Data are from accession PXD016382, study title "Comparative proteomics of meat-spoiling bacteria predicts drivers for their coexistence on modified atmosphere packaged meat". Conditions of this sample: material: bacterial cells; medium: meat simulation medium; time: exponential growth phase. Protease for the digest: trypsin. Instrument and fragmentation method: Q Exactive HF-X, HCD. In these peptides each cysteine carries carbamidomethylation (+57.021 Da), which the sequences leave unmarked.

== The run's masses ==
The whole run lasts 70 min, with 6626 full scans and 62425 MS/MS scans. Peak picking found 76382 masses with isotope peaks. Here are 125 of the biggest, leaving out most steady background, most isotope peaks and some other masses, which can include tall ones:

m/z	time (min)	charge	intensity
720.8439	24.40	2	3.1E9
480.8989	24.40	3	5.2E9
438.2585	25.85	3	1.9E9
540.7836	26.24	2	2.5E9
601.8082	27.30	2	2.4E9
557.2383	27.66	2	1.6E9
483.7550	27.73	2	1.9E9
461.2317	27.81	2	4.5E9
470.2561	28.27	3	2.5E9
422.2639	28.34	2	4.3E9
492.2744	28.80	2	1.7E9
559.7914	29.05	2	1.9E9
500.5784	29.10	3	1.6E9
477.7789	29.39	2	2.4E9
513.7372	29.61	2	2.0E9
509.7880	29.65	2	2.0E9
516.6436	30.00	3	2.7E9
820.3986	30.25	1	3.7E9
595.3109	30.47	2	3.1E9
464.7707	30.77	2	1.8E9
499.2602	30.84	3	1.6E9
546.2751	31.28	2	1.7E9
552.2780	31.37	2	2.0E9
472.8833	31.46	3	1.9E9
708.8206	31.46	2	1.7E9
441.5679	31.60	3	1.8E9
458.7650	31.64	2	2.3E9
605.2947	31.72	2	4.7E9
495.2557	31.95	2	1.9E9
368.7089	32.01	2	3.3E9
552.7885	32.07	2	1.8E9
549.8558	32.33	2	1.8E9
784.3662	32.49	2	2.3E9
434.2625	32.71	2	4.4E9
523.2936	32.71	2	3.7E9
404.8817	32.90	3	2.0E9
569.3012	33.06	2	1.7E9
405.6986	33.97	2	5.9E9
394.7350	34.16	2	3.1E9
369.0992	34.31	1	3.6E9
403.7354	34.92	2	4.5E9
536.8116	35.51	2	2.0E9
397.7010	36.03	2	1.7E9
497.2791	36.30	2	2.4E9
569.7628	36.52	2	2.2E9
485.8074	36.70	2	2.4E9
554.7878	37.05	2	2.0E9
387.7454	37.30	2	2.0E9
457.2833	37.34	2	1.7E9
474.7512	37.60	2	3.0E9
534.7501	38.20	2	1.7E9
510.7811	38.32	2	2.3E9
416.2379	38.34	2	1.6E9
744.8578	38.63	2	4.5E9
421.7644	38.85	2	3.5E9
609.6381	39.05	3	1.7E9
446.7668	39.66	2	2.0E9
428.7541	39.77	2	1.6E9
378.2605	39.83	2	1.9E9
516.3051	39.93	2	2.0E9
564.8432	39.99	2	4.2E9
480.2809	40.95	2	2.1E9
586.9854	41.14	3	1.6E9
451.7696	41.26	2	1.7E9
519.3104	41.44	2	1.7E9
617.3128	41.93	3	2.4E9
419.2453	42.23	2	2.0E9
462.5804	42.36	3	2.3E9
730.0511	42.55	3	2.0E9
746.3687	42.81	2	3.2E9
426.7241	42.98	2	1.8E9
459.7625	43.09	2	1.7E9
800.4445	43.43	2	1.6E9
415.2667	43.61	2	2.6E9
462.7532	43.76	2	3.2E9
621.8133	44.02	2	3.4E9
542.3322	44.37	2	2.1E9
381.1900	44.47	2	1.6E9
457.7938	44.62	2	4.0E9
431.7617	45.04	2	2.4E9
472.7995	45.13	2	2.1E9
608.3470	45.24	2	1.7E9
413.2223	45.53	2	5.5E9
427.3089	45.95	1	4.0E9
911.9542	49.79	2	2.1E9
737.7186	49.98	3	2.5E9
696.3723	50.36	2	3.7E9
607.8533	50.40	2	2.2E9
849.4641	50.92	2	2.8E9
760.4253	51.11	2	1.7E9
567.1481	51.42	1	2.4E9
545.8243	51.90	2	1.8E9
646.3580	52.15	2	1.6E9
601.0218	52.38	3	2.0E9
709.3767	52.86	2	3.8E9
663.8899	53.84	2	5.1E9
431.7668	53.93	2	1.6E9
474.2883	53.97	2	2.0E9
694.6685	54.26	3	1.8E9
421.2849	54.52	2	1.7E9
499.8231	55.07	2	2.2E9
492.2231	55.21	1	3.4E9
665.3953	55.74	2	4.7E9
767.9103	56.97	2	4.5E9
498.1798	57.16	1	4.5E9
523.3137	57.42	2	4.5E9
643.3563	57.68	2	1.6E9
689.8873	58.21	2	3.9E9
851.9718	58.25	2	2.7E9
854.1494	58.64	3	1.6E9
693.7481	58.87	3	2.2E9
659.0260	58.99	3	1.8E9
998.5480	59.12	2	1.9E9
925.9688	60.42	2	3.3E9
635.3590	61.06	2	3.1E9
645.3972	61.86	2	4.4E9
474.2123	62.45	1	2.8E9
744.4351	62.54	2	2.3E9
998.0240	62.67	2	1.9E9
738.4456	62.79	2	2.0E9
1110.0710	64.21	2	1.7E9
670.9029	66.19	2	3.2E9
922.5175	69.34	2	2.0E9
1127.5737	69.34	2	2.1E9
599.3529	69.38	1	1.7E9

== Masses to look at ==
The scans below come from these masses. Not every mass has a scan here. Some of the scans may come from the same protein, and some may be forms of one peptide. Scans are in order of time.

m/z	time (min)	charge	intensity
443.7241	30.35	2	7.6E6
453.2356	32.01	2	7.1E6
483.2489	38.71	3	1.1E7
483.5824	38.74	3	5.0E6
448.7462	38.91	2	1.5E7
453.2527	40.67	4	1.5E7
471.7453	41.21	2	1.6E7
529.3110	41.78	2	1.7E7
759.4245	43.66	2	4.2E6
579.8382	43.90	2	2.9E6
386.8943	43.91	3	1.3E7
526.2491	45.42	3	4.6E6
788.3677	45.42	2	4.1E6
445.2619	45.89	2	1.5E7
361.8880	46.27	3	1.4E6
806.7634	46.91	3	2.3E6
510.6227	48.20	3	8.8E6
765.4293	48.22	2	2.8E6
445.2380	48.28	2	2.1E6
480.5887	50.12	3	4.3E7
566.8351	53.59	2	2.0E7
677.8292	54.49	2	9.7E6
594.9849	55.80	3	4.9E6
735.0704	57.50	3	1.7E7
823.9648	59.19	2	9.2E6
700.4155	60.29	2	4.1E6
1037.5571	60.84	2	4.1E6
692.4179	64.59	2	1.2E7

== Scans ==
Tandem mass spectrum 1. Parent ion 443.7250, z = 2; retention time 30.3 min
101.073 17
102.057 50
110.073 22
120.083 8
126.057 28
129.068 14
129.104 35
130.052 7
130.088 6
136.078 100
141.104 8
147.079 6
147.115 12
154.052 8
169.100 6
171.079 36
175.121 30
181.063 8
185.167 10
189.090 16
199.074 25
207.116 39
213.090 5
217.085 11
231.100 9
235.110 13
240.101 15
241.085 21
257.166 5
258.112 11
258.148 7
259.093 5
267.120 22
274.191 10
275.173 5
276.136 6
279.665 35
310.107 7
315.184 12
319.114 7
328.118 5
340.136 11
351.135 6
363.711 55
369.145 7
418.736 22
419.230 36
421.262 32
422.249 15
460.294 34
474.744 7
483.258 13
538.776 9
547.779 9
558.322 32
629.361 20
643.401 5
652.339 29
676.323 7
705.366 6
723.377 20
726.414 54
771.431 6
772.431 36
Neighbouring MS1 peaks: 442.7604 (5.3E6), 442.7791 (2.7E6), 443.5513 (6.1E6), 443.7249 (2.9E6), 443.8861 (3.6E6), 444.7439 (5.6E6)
Sequence: YATEFQK - 95%
What each peak is: Imm-Y = 136.078 | Imm-E = 102.057 | a2 = 207.116 | y1-H2O = 129.104 | y5 = 652.339 | y6 = 723.377 | Imm-Q = 101.073 | y3 = 422.249 | b2 = 235.110 | y1 = 147.115 | Imm-F = 120.083 | y2-NH3 = 258.148 | y6-H2O = 705.366 | y1-NH3 = 130.088 | y2 = 275.173 | y2-H2O = 257.166
Likely interfering peptide: ESEEQPAHFVR/3 at m/z 443.55, with y1 = 175.121 | b2 = 217.085 | y2 = 274.191 | y3 = 421.262 | y4 = 558.322 | y5 = 629.361 | y6 = 726.414

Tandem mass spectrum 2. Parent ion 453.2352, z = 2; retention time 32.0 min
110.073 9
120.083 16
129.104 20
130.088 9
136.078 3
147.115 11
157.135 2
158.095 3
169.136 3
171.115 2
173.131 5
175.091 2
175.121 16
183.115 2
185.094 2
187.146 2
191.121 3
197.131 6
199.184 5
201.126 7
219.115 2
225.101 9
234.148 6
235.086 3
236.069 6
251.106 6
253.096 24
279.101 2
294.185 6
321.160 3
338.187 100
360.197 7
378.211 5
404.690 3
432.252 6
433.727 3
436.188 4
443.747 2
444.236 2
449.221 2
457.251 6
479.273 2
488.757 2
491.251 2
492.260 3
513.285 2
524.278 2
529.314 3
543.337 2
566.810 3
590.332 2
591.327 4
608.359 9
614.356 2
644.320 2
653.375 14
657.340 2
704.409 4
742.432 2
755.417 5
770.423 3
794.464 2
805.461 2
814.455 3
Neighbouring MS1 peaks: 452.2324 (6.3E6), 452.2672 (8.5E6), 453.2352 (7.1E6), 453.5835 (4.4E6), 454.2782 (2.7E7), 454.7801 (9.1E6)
Sequence: DHPVYFK - 98%
What each peak is: b2 = 253.096 | y1-H2O = 129.104 | Imm-F = 120.083 | y5 = 653.375 | y1 = 147.115 | a2 = 225.101 | Imm-H = 110.073 | y1-NH3 = 130.088 | int PVY = 360.197 | y2 = 294.185 | y3 = 457.251 | Imm-Y = 136.078 | b2-H2O = 235.086 | b4 = 449.221

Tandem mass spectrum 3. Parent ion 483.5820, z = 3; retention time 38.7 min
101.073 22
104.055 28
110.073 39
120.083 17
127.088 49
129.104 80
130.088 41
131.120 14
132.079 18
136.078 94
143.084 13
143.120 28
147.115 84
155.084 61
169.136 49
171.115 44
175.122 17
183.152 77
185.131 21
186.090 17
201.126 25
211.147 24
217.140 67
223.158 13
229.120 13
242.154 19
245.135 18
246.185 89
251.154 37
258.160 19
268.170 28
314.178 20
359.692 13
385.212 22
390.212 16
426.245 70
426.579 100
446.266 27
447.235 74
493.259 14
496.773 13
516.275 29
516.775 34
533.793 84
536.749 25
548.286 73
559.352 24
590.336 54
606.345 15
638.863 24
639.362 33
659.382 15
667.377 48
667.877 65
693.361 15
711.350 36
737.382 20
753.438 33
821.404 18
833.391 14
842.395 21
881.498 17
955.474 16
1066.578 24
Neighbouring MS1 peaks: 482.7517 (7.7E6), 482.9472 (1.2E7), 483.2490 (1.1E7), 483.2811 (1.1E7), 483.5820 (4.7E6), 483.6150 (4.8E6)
Sequence: NQLHLMYTGNTR as its M+1 isotope - 99%
What each peak is: Imm-Y = 136.078 | y4 = 447.235 | y5 = 548.286 | Imm-H = 110.073 | y6 = 711.350 | Imm-M = 104.055 | Imm-Q = 101.073 | y7 = 842.395 | b6 = 737.382 | y2-H2O = 258.160 | y1 = 175.122 | y3 = 390.212 | y8 = 955.474 | b5 = 606.345 | b4 = 493.259

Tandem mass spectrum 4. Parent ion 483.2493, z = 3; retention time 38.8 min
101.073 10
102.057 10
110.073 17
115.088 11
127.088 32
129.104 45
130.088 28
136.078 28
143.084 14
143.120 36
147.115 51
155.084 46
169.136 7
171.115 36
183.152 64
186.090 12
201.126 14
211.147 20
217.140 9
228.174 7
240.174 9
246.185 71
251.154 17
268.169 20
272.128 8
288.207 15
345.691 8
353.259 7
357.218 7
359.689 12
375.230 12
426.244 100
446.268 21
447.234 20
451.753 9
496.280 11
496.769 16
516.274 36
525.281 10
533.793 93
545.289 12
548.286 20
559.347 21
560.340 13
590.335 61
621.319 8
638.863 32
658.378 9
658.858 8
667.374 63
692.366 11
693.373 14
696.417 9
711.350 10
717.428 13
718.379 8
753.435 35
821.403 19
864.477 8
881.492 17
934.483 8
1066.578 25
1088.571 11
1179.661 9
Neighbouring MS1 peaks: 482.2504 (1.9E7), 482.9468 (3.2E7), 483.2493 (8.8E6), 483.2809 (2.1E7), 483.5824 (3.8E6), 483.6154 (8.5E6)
Sequence: NQLHLMYTGNTR - 90%
What each peak is: Imm-Y = 136.078 | y5 = 548.286 | y4 = 447.234 | Imm-H = 110.073 | y6 = 711.350

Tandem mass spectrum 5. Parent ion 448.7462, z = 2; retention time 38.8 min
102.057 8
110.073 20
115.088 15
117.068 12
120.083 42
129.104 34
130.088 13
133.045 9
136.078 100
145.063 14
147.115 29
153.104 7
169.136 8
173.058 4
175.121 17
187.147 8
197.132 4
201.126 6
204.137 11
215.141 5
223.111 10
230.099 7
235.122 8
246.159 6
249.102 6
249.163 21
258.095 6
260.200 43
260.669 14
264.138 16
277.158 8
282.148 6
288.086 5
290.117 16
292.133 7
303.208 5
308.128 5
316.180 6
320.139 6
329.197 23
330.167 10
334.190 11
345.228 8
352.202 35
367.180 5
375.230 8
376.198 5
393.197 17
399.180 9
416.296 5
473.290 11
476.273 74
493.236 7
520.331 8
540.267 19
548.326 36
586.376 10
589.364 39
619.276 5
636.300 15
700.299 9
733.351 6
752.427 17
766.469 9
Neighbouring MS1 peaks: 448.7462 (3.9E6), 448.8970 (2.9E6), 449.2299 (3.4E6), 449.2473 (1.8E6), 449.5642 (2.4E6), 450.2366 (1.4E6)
Sequence: GSYITDIK - 99%
What each peak is: Imm-Y = 136.078 | y4 = 476.273 | y2 = 260.200 | y5 = 589.364 | y1-H2O = 129.104 | y1 = 147.115 | y6 = 752.427 | b3-H2O = 290.117 | b2 = 145.063 | y1-NH3 = 130.088 | a2 = 117.068 | int ITD = 330.167 | y3 = 375.230 | int YITD = 493.236 | b6-H2O = 619.276 | b3 = 308.128
Likely interfering peptide: TLHPVPCFAM(ox)R/3 at m/z 448.90, with y1 = 175.121 | b2 = 215.141 | b3 = 352.202 | y3 = 393.197 | y4 = 540.267 | b5 = 548.326 | y5 = 700.299

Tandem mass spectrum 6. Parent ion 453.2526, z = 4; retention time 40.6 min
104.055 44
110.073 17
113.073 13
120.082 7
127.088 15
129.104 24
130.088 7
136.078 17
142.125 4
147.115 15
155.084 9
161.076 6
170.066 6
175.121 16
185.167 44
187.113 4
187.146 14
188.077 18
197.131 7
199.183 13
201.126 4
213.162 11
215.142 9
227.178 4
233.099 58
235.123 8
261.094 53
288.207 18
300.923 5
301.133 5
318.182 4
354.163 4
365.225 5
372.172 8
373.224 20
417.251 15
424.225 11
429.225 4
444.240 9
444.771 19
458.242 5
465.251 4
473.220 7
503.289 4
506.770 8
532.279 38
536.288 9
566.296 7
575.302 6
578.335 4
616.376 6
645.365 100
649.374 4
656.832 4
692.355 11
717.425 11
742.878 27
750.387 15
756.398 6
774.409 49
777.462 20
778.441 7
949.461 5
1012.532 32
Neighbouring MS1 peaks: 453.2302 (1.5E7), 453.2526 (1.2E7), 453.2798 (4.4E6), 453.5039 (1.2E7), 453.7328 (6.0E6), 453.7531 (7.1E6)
Sequence: VILTAYHPHEIYPTR - 99%
What each peak is: a2 = 185.167 | y8 = 1012.532 | y12^2 = 742.878 | y3 = 373.224 | Imm-Y = 136.078 | Imm-H = 110.073 | y1 = 175.121 | y11^2 = 692.355 | b2 = 213.162 | y4 = 536.288 | y8^2 = 506.770 | int AYH = 372.172 | y9-H2O^2 = 566.296 | int TAYH = 473.220 | y9^2 = 575.302 | y7^2 = 458.242 | y5 = 649.374 | y10^2 = 656.832 | y3^2 = 187.113
Likely interfering peptide: MEIDEIR/2 at m/z 453.23, with b2 = 261.094 | y2 = 288.207 | y3 = 417.251 | y4 = 532.279 | y5 = 645.365 | y6 = 774.409

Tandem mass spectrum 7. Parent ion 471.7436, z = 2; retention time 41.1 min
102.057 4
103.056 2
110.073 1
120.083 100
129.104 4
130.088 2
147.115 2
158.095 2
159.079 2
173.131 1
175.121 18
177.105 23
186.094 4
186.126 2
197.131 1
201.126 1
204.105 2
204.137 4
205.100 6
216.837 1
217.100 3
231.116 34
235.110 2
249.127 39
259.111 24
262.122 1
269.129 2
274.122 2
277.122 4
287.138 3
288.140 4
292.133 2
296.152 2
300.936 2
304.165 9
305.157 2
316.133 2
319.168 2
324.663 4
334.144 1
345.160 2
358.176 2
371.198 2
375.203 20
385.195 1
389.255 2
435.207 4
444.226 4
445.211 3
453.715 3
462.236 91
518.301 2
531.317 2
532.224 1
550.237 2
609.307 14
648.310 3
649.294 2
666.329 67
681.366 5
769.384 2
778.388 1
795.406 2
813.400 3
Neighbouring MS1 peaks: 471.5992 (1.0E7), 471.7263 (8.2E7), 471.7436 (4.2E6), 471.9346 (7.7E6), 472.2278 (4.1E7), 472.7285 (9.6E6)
Sequence: FNYETLR - 99%
What each peak is: Imm-F = 120.083 | y1 = 175.121 | y5 = 681.366 | Imm-E = 102.057 | y4 = 518.301 | y6 = 795.406 | y3 = 389.255 | y1-NH3 = 158.095 | b2 = 262.122 | y6-NH3 = 778.388

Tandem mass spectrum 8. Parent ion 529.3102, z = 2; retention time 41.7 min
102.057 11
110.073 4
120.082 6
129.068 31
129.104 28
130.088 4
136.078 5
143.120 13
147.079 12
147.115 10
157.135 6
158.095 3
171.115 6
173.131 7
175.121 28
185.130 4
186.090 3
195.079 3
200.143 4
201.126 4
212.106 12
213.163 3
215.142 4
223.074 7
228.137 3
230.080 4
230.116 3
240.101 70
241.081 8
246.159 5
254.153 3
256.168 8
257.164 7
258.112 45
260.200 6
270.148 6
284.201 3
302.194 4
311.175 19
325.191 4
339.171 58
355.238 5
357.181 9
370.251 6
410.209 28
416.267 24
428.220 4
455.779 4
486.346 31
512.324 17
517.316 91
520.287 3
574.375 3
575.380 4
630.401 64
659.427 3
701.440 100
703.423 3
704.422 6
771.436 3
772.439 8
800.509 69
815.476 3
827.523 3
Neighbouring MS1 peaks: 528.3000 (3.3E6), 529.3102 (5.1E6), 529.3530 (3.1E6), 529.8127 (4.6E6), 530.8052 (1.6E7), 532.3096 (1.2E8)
Sequence: EQVAITGLAR - 99%
What each peak is: y7 = 701.440 | y5 = 517.316 | b2-H2O = 240.101 | y8 = 800.509 | y6 = 630.401 | b3-H2O = 339.171 | b2 = 258.112 | y1 = 175.121 | b4-H2O = 410.209 | y4 = 416.267 | int VA-CO = 143.120 | a1 = 102.057 | b3 = 357.181 | int VA = 171.115 | int AI-CO = 157.135 | y2 = 246.159 | int IT = 215.142 | int QV-CO = 200.143 | y9-H2O^2 = 455.779 | b4 = 428.220 | int AI = 185.130 | int QV = 228.137 | a2 = 230.116 | y1-NH3 = 158.095 | int VAI = 284.201

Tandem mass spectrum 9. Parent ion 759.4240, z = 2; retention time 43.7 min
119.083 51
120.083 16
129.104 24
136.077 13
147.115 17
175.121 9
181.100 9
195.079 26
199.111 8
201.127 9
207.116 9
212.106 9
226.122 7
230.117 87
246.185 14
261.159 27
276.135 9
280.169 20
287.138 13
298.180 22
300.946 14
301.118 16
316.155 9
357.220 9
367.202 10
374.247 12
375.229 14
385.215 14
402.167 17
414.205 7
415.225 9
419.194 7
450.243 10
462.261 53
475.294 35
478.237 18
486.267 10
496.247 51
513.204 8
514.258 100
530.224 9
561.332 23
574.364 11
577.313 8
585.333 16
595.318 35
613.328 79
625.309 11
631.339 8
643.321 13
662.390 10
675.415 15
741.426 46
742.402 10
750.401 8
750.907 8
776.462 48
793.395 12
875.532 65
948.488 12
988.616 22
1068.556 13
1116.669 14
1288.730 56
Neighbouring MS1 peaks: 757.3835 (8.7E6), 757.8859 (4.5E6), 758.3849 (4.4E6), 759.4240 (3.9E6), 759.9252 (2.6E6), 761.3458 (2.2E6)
Sequence: TQGDQIVTTVTLNK - 99%
What each peak is: b2 = 230.117 | y8 = 875.532 | y12 = 1288.730 | y7 = 776.462 | y4 = 475.294 | y2 = 261.159 | y1-H2O = 129.104 | y9 = 988.616 | y1 = 147.115 | b4 = 402.167 | int QGD = 301.118 | y6 = 675.415 | y10 = 1116.669 | b3 = 287.138 | y3 = 374.247 | y5 = 574.364 | b5 = 530.224 | y3-NH3 = 357.220 | b2-H2O = 212.106 | p-NH3^2 = 750.907 | b5-NH3 = 513.204 | int GDQI = 414.205

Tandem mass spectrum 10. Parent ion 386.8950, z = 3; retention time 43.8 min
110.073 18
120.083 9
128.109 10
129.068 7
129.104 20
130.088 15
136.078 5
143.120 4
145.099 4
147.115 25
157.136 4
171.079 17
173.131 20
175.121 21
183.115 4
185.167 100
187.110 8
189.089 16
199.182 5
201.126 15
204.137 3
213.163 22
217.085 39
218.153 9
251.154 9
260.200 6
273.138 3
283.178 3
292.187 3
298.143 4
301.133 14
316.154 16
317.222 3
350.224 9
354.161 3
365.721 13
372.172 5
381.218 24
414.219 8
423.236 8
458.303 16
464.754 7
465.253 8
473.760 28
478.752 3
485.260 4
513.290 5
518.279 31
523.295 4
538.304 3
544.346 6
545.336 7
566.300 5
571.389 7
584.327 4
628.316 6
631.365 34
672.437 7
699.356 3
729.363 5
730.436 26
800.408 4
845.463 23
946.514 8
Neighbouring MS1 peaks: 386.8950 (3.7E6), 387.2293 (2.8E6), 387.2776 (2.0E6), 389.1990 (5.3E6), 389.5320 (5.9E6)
Sequence: LVTDVLHYAK - 99%
What each peak is: a2 = 185.167 | int TD = 217.085 | y5 = 631.365 | y4 = 518.279 | y8^2 = 473.760 | y6 = 730.436 | y1 = 147.115 | y3 = 381.218 | y7 = 845.463 | b2 = 213.163 | y1-H2O = 129.104 | Imm-H = 110.073 | int VTD = 316.154 | int TD-CO = 189.089 | y1-NH3 = 130.088 | y2-NH3 = 201.126 | int HY = 301.133 | y6^2 = 365.721 | y2 = 218.153 | int LH = 251.154 | int VLH = 350.224 | y7^2 = 423.236 | y8 = 946.514 | int LHY = 414.219 | int DVLH = 465.253 | y8-H2O^2 = 464.754 | Imm-Y = 136.078 | int VLHY = 513.290 | int HYA = 372.172 | int VTD-H2O = 298.143 | y9^2 = 523.295 | int LHYA = 485.260 | int HY-CO = 273.138

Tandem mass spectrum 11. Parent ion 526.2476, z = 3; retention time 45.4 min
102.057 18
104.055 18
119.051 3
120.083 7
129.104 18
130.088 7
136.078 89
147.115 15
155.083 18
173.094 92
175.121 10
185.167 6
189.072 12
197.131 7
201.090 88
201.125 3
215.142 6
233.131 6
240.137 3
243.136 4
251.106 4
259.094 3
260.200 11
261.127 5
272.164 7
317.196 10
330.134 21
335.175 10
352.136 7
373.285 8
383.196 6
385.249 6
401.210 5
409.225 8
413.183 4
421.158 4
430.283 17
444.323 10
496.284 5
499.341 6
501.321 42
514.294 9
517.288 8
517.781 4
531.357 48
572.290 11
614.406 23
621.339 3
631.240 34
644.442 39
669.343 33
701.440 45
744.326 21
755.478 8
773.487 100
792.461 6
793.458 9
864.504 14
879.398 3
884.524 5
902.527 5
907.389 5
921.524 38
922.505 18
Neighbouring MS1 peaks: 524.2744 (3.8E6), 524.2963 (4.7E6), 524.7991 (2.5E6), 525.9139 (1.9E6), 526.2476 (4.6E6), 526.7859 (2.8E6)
Sequence: DREDDIYPYFSR as its M+1 isotope - 90%
What each peak is: Imm-Y = 136.078 | b5 = 631.240 | y5 = 669.343 | b6 = 744.326 | Imm-E = 102.057 | y4 = 572.290 | y5^2 = 335.175 | y1 = 175.121 | y3 = 409.225 | Imm-F = 120.083 | b7 = 907.389 | a7 = 879.398

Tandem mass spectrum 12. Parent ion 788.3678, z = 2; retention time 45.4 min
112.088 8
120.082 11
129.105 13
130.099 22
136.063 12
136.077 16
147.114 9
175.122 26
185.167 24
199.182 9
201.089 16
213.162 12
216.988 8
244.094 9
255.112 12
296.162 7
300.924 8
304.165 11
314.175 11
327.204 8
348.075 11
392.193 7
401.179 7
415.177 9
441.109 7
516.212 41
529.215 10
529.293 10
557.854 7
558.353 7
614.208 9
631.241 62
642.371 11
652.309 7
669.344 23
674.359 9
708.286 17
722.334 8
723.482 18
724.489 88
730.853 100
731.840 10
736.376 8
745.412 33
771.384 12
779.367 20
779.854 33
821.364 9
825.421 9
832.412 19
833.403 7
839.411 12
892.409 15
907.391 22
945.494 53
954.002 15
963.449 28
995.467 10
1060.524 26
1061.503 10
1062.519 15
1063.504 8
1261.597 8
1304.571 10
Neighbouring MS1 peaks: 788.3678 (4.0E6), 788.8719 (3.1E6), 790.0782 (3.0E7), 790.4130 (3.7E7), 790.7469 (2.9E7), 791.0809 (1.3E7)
Sequence: DREDDIYPYFSR - 99%
What each peak is: y11^2 = 730.853 | b5 = 631.241 | y7 = 945.494 | b4 = 516.212 | p-NH3^2 = 779.854 | y1 = 175.122 | y8 = 1060.524 | y5 = 669.344 | b7 = 907.391 | p-H2O^2 = 779.367 | y6 = 832.412 | Imm-Y = 136.077 | b2-NH3 = 255.112 | Imm-F = 120.082 | b5-NH3 = 614.208 | Imm-R-NH3 = 112.088 | y11-NH3^2 = 722.334 | b3 = 401.179

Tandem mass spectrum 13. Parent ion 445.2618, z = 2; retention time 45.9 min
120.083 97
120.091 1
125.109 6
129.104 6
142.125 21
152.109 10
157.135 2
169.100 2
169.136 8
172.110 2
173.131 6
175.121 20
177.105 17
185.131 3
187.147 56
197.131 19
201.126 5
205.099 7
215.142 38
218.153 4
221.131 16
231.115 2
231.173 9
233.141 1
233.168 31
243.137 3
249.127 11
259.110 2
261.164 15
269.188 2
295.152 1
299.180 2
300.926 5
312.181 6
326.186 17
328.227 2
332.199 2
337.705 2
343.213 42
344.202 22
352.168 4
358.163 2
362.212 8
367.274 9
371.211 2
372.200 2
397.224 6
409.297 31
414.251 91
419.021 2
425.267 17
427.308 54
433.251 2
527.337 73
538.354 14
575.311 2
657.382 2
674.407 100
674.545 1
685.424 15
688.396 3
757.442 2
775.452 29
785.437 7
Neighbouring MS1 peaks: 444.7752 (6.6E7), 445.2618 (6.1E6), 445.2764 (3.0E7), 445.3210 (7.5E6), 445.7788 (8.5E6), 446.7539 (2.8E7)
Sequence: GFFILHR - 98%
What each peak is: Imm-F = 120.083 | y5^2 = 343.213 | y1 = 175.121 | y3 = 425.267 | a2 = 177.105 | y4-NH3^2 = 261.164 | y5 = 685.424 | y4 = 538.354 | b2 = 205.099 | y2 = 312.181 | b3 = 352.168 | y2-NH3 = 295.152
Likely interfering peptide: LTFLAPAR/2 at m/z 444.78, with b2 = 215.142 | b3 = 362.212 | y4 = 414.251 | y5 = 527.337 | y6 = 674.407 | y7 = 775.452

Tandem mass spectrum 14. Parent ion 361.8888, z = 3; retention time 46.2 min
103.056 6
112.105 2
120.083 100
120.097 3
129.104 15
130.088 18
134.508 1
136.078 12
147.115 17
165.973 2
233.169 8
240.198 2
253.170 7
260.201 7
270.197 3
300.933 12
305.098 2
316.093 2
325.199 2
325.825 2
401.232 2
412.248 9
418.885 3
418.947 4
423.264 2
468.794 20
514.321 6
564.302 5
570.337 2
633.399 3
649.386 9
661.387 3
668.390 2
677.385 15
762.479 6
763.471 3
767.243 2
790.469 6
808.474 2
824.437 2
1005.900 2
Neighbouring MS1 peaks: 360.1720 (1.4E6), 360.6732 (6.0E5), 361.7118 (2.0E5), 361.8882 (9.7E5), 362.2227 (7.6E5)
Sequence: FIRPFYLK - 99%
What each peak is: Imm-F = 120.083 | y7^2 = 468.794 | y1-NH3 = 130.088 | y1 = 147.115 | y1-H2O = 129.104 | Imm-Y = 136.078 | y6^2 = 412.248 | a2 = 233.169 | y2 = 260.201 | b4 = 514.321 | int RPFY = 564.302 | int IR = 270.197 | a5 = 633.399 | b5 = 661.387 | y4 = 570.337 | y3 = 423.264 | int RPF = 401.232

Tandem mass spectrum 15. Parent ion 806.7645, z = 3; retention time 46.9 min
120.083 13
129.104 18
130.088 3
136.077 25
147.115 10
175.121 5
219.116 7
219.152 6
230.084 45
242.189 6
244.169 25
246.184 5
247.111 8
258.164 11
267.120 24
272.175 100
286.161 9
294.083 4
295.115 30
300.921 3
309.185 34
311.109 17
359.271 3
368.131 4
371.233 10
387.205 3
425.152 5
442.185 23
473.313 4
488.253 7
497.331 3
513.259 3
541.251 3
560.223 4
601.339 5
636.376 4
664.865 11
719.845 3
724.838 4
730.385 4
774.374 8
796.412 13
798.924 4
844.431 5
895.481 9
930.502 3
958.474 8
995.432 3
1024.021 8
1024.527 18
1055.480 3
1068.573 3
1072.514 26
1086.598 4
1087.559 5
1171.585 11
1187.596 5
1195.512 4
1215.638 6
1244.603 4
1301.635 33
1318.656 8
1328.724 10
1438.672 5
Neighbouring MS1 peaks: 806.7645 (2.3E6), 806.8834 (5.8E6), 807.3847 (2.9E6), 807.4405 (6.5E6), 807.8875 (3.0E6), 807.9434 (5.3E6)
Sequence: IKEPVIEGIPEGYTDNFRDPK as its M+1 isotope - 70% or none of these - 30%
What each peak is: y2 = 244.169 | Imm-Y = 136.077 | y18^2 13C = 1024.527 | y1-H2O = 129.104 | Imm-F = 120.083 | y1 = 147.115 | b3 = 371.233 | y18^2 = 1024.021 | b2 = 242.189 | b19^2 = 1087.559 | y12 = 1438.672 | y12^2 = 719.845 | y1-NH3 = 130.088

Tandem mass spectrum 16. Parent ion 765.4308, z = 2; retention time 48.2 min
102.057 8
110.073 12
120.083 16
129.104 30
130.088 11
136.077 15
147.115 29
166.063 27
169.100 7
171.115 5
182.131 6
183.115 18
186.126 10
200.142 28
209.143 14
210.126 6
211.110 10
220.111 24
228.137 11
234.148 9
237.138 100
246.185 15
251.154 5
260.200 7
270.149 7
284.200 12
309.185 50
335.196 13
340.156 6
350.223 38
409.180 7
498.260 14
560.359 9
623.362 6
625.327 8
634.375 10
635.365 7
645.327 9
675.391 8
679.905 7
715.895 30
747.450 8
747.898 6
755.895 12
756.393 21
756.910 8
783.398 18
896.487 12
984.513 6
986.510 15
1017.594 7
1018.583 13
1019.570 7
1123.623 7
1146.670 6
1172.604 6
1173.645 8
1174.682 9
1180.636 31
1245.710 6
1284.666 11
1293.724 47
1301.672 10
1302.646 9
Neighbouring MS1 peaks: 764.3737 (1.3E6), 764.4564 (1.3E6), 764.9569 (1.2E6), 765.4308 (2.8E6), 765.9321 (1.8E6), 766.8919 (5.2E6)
Sequence: VHLGNLLGTSYEVK - 99%
What each peak is: b2 = 237.138 | y12 = 1293.724 | b3 = 350.223 | y11 = 1180.636 | y1-H2O = 129.104 | y13^2 = 715.895 | y1 = 147.115 | y7 = 783.398 | y2 = 246.185 | Imm-Y = 136.077 | a2 = 209.143 | y8 = 896.487 | int LLG = 284.200 | Imm-H = 110.073 | y1-NH3 = 130.088 | b12 = 1284.666 | b6 = 634.375 | Imm-E = 102.057 | y5 = 625.327 | p-NH3^2 = 756.910 | int GTSY = 409.180 | y10 = 1123.623 | int HL = 251.154 | int LG = 171.115
Likely interfering peptide: QVESVNNLFYTSK/2 at m/z 764.89, with b2 = 228.137 | y2 = 234.148 | y3 = 335.196 | y4 = 498.260 | y8 = 986.510 | y10 = 1172.604

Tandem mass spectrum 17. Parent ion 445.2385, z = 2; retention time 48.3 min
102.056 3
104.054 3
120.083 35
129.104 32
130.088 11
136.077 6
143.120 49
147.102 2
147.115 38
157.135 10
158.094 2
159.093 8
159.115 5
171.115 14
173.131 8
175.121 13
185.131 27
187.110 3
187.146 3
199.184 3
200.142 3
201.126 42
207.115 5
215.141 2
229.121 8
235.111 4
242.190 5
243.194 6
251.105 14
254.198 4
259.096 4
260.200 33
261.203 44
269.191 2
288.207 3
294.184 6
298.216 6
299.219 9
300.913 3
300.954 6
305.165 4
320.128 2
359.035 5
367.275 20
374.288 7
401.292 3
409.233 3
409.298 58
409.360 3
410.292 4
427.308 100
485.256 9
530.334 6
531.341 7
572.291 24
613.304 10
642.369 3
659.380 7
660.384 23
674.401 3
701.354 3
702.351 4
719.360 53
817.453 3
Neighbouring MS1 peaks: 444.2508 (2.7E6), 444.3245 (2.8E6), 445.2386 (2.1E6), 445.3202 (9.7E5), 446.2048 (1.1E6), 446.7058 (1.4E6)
Sequence: AVFSYFR - 65% or none of these - 35%
What each peak is: y5 = 719.360 | a2 = 143.120 | Imm-F = 120.083 | y4 = 572.291 | b2 = 171.115 | y1 = 175.121 | y3 = 485.256 | Imm-Y = 136.077 | y2-NH3 = 305.165 | y5-H2O = 701.354 | y1-NH3 = 158.094

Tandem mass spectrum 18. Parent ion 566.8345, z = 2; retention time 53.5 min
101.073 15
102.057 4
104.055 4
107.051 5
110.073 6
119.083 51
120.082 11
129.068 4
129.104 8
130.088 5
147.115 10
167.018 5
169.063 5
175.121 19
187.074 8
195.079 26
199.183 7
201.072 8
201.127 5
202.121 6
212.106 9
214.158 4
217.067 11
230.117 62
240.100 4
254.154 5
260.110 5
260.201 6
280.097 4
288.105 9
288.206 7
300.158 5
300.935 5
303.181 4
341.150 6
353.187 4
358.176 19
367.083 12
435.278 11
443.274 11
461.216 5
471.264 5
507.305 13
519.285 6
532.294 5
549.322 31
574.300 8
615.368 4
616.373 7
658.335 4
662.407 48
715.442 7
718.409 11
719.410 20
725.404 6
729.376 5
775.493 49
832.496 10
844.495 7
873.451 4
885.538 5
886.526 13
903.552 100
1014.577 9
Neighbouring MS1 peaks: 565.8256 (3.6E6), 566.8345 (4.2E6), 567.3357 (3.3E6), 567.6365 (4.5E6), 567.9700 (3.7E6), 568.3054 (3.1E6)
Sequence: TQQLLNFIR - 99%
What each peak is: y7 = 903.552 | b2 = 230.117 | y6 = 775.493 | y5 = 662.407 | y4 = 549.322 | y1 = 175.121 | b3 = 358.176 | Imm-Q = 101.073 | y7-NH3 = 886.526 | y3 = 435.278 | Imm-F = 120.082 | y8-NH3 = 1014.577 | b2-H2O = 212.106 | y2 = 288.206 | a2 = 202.121 | b3-NH3 = 341.150 | b4 = 471.264 | y4-NH3 = 532.294
Likely interfering peptide: RMLQEAVDALIDNGR/3 at m/z 567.64, with y4 = 461.216 | y5 = 574.300 | b6 = 729.376 | y8 = 873.451

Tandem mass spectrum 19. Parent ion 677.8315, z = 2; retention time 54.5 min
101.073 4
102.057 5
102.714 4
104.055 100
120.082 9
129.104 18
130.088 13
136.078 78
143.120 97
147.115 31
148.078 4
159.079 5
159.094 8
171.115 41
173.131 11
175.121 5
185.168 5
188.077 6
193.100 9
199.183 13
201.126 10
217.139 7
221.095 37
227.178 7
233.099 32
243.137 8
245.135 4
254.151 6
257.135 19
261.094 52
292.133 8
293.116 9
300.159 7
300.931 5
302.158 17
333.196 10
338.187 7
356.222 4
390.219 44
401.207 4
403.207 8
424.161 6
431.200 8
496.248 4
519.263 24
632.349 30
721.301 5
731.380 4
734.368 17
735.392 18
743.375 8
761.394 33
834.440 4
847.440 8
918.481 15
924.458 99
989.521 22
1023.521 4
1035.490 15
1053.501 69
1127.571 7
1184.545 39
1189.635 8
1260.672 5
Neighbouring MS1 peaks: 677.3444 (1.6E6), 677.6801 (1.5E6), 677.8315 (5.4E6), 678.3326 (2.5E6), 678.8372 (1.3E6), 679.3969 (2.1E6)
Sequence: GLMEYELEGWK - 99%
What each peak is: Imm-M = 104.055 | y7 = 924.458 | a2 = 143.120 | Imm-Y = 136.078 | y8 = 1053.501 | int ME = 261.094 | y3 = 390.219 | b2 = 171.115 | y9 = 1184.545 | y6 = 761.394 | int ME-CO = 233.099 | y1 = 147.115 | y5 = 632.349 | y4 = 519.263 | y1-H2O = 129.104 | b3 = 302.158 | y8-H2O = 1035.490 | y1-NH3 = 130.088 | y2 = 333.196 | int EY = 293.116 | b4 = 431.200 | int EL = 243.137 | Imm-W = 159.094 | a4 = 403.207 | int LM-CO = 217.139 | int LEG = 300.159 | int MEY = 424.161 | Imm-E = 102.057 | int LM = 245.135

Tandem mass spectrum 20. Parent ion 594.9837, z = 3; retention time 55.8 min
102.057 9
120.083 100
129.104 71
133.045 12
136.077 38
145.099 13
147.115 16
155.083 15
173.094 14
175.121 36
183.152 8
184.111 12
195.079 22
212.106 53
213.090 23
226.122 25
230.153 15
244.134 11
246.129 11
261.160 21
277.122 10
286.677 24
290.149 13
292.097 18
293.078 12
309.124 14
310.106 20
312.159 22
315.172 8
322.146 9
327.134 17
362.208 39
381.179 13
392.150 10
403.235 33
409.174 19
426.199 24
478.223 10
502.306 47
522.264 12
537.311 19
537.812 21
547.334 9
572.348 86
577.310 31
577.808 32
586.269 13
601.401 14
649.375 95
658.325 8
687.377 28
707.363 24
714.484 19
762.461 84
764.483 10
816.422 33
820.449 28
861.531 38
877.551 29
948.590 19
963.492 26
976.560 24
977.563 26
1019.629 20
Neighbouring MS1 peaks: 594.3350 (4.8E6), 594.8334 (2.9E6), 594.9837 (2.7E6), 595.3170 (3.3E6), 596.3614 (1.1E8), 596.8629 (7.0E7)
Sequence: TKFGLCLFEDPITNK - 99%
What each peak is: Imm-F = 120.083 | y5 = 572.348 | y1-H2O = 129.104 | y3 = 362.208 | y7 = 816.422 | b7 = 820.449 | y6 = 687.377 | y8 = 963.492 | b6 = 707.363 | y5^2 = 286.677 | y2 = 261.160 | y1 = 147.115 | b2 = 230.153 | y3-NH3^2 = 173.094 | Imm-C(cam) = 133.045 | y2-NH3 = 244.134 | int FED = 392.150 | Imm-E = 102.057 | b5 = 547.334
Likely interfering peptide: NPDVLFVIDR/2 at m/z 594.33, with y1 = 175.121 | b2 = 212.106 | y2 = 290.149 | b3 = 327.134 | y3 = 403.235 | y4 = 502.306 | y5 = 649.375 | y6 = 762.461 | y7 = 861.531 | y8 = 976.560

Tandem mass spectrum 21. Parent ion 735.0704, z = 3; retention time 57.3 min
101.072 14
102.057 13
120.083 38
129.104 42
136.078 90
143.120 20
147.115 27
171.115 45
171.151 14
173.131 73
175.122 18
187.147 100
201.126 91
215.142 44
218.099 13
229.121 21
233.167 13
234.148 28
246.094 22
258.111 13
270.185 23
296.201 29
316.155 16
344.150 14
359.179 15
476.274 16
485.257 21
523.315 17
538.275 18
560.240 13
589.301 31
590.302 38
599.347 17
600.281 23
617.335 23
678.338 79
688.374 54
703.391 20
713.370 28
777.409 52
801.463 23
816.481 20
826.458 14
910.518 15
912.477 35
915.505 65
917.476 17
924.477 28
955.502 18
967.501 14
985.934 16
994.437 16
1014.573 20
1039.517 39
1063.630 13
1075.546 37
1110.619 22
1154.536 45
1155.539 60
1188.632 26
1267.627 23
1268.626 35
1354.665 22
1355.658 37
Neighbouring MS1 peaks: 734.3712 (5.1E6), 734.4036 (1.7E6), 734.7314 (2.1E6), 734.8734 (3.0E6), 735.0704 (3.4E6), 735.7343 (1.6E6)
Sequence: KIEEVSPEYLVNLANQVEK as its M+1 isotope - 90%
What each peak is: Imm-Y = 136.078 | y8 = 915.505 | y6 = 688.374 | y1-H2O = 129.104 | b9 = 1075.546 | b8 = 912.477 | y1 = 147.115 | b10 = 1188.632 | y7 = 801.463 | y5 = 617.335 | y9 = 1014.573 | b9^2 = 538.275 | b5 = 599.347 | int EVS = 316.155 | Imm-Q = 101.072 | Imm-E = 102.057

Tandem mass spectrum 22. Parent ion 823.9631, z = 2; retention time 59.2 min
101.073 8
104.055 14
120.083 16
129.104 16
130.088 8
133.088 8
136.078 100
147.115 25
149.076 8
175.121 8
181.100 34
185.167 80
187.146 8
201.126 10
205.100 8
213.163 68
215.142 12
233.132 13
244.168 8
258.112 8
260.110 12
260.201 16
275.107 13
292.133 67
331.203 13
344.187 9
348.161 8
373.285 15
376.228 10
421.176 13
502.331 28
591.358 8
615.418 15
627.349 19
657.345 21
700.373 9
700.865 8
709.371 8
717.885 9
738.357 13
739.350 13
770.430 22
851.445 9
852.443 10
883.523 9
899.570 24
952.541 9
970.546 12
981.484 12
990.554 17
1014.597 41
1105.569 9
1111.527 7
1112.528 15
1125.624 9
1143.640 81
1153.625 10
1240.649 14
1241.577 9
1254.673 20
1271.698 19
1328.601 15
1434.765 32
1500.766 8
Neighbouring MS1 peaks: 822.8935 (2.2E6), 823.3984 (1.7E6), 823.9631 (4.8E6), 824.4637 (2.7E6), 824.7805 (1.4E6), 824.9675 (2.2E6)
Sequence: LVYQEDGNLIELLK - 99%
What each peak is: Imm-Y = 136.078 | y10 = 1143.640 | a2 = 185.167 | b2 = 213.163 | int YQ = 292.133 | y9 = 1014.597 | y12 = 1434.765 | y4 = 502.331 | y1 = 147.115 | y8 = 899.570 | y11-NH3 = 1254.673 | y11 = 1271.698 | y11-H2O^2 = 627.349 | y1-H2O = 129.104 | y2 = 260.201 | y5 = 615.418 | y3 = 373.285 | int YQE = 421.176 | b3 = 376.228 | y12^2 = 717.885 | y10-H2O = 1125.624 | int QE = 258.112 | y12-NH3^2 = 709.371 | y1-NH3 = 130.088 | Imm-Q = 101.073

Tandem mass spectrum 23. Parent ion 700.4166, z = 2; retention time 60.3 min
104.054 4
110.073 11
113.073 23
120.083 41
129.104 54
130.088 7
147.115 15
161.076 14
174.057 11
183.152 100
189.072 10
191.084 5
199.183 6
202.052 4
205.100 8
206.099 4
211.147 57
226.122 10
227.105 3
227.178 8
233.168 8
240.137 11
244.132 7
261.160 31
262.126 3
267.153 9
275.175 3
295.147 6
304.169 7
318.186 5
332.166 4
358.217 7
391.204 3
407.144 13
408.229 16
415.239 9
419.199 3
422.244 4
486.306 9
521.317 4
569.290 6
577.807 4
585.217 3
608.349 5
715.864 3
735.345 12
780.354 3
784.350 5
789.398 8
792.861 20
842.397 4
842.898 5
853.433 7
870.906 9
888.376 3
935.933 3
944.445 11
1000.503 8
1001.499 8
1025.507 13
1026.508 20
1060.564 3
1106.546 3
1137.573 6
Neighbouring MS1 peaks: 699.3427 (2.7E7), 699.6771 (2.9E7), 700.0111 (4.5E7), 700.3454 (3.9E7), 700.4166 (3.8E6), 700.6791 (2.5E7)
Sequence: ILIAWM(ox)GLPEIK - 90%
What each peak is: y1 = 147.115 | b2 = 227.178 | y1-NH3 = 130.088 | a2 = 199.183 | Imm-M = 104.054 | y9 = 1060.564

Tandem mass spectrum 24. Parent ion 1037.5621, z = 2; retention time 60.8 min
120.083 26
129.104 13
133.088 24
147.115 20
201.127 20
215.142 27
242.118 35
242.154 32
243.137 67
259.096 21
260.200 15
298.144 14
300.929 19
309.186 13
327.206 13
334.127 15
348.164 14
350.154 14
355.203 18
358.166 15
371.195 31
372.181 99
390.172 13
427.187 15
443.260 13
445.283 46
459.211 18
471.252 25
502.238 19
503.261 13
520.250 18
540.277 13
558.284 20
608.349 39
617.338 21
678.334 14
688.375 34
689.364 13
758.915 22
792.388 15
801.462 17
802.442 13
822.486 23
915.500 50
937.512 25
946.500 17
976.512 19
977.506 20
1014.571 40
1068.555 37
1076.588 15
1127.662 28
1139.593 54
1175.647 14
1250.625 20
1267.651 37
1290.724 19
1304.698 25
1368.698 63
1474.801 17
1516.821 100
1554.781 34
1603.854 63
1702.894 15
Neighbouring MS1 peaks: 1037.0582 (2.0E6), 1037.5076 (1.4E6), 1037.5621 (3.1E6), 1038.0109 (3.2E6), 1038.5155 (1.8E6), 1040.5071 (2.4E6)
Sequence: IEEVSPEYLVNLANQVEK - 90%
What each peak is: y13 = 1516.821 | b3 = 372.181 | b2 = 243.137 | y14 = 1603.854 | y8 = 915.500 | y9 = 1014.571 | b14-NH3 = 1554.781 | y6 = 688.375 | y10 = 1127.662 | a2 = 215.142 | b4 = 471.252 | y13^2 = 758.915 | y5 = 617.338 | int EE = 259.096 | b5 = 558.284 | y1 = 147.115 | y11 = 1290.724 | y7 = 801.462 | int EEV = 358.166 | y1-H2O = 129.104 | int LVN = 327.206 | b5-H2O = 540.277 | int PEY = 390.172

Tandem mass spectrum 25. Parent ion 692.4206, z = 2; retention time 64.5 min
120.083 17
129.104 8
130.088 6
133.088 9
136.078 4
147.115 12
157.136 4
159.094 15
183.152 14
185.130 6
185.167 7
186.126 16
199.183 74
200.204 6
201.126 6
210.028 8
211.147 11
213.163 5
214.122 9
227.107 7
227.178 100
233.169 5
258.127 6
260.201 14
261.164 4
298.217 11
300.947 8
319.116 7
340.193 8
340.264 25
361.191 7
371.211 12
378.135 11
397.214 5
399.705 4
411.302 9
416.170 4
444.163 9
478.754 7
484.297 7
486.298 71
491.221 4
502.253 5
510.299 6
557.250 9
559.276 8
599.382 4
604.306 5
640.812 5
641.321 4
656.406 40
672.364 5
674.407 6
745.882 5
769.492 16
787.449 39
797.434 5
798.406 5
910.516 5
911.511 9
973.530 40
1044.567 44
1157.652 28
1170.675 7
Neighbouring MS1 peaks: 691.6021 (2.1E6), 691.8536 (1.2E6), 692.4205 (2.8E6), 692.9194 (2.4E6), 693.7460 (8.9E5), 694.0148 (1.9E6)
Relative to scan 23, the neutral mass is about 15.99 Da lighter. Shared peaks include that scan's b2 and y1. Shifted by that mass: scan 23's y9 to 1044.567.
Sequence: ILIAWMGLPEIK - 90%
What each peak is: b2 = 227.178 | a2 = 199.183 | y4 = 486.298 | y9 = 1044.567 | y8 = 973.530 | y6 = 656.406 | y7 = 787.449 | y10 = 1157.652 | b3 = 340.264 | Imm-W = 159.094 | y2 = 260.201 | int LP-CO = 183.152 | int IAW = 371.211 | y1 = 147.115 | int LIA = 298.217 | int LP = 211.147 | b4 = 411.302 | y1-H2O = 129.104 | int LPE = 340.193 | int LIAW = 484.297 | int PE = 227.107 | y8-NH3^2 = 478.754 | y1-NH3 = 130.088 | int AW = 258.127 | int IA = 185.130 | int GLPE = 397.214 | int IAWM = 502.253 | int IA-CO = 157.136 | y5 = 599.382

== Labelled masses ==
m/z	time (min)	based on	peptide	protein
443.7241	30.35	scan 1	YATEFQK	CDP-glycerol glycerophosphotransferase family protein (A0AAW9JLN7)
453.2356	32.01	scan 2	DHPVYFK	CDP-glycerol glycerophosphotransferase family protein (A0AAW9JLN7)
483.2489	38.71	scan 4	NQLHLMYTGNTR	Sucrose-6-phosphate hydrolase (A0AAW9JPM2)
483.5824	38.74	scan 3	NQLHLMYTGNTR as its M+1 isotope	Sucrose-6-phosphate hydrolase (A0AAW9JPM2)
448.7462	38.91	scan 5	GSYITDIK	CDP-glycerol glycerophosphotransferase family protein (A0AAW9JLN7)
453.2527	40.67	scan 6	VILTAYHPHEIYPTR	CDP-glycerol glycerophosphotransferase family protein (A0AAW9JLN7)
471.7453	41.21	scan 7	FNYETLR	Sucrose-6-phosphate hydrolase (A0AAW9JPM2)
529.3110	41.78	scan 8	EQVAITGLAR	CDP-glycerol glycerophosphotransferase family protein (A0AAW9JLN7)
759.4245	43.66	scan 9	TQGDQIVTTVTLNK	CDP-glycerol glycerophosphotransferase family protein (A0AAW9JLN7)
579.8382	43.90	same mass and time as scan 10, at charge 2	LVTDVLHYAK	CDP-glycerol glycerophosphotransferase family protein (A0AAW9JLN7)
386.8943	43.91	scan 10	LVTDVLHYAK	CDP-glycerol glycerophosphotransferase family protein (A0AAW9JLN7)
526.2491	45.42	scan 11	DREDDIYPYFSR as its M+1 isotope	CDP-glycerol glycerophosphotransferase family protein (A0AAW9JLN7)
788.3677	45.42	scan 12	DREDDIYPYFSR	CDP-glycerol glycerophosphotransferase family protein (A0AAW9JLN7)
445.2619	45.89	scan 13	GFFILHR	CDP-glycerol glycerophosphotransferase family protein (A0AAW9JLN7)
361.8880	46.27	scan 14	FIRPFYLK	CDP-glycerol glycerophosphotransferase family protein (A0AAW9JLN7)
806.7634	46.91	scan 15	IKEPVIEGIPEGYTDNFRDPK as its M+1 isotope (uncertain)	Sucrose-6-phosphate hydrolase (A0AAW9JPM2), if the peptide is right
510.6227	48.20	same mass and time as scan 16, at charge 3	VHLGNLLGTSYEVK	Sucrose-6-phosphate hydrolase (A0AAW9JPM2)
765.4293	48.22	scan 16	VHLGNLLGTSYEVK	Sucrose-6-phosphate hydrolase (A0AAW9JPM2)
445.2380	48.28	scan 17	AVFSYFR (uncertain)	CDP-glycerol glycerophosphotransferase family protein (A0AAW9JLN7), if the peptide is right
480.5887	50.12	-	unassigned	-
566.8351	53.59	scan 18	TQQLLNFIR	CDP-glycerol glycerophosphotransferase family protein (A0AAW9JLN7)
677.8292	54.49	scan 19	GLMEYELEGWK	Sucrose-6-phosphate hydrolase (A0AAW9JPM2)
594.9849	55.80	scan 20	TKFGLCLFEDPITNK	Sucrose-6-phosphate hydrolase (A0AAW9JPM2)
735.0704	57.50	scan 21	KIEEVSPEYLVNLANQVEK as its M+1 isotope	Sucrose-6-phosphate hydrolase (A0AAW9JPM2)
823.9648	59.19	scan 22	LVYQEDGNLIELLK	CDP-glycerol glycerophosphotransferase family protein (A0AAW9JLN7)
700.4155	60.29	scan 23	ILIAWM(ox)GLPEIK	Sucrose-6-phosphate hydrolase (A0AAW9JPM2)
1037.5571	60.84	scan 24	IEEVSPEYLVNLANQVEK	Sucrose-6-phosphate hydrolase (A0AAW9JPM2)
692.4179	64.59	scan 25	ILIAWMGLPEIK	Sucrose-6-phosphate hydrolase (A0AAW9JPM2)

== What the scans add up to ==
- Scans 1, 2, 5, 6, 8, 9, 10, 11, 12, 13, 14, 18 and 22: 12 peptides of CDP-glycerol glycerophosphotransferase family protein (RAK27_01415, A0AAW9JLN7). These scans cover residues 32-59, 138-149, 170-177, 337-344, 416-439, 481-500, 573-579 and 584-597 of its 706 residues. Scan 17 may belong here too.
- Scans 3, 4, 7, 16, 19, 20, 21, 23, 24 and 25: 8 peptides of Sucrose-6-phosphate hydrolase (RAK27_02520, A0AAW9JPM2). These scans cover residues 12-30, 116-127, 264-270, 299-310, 361-374, 383-397 and 480-490 of its 501 residues. Scan 15 may belong here too.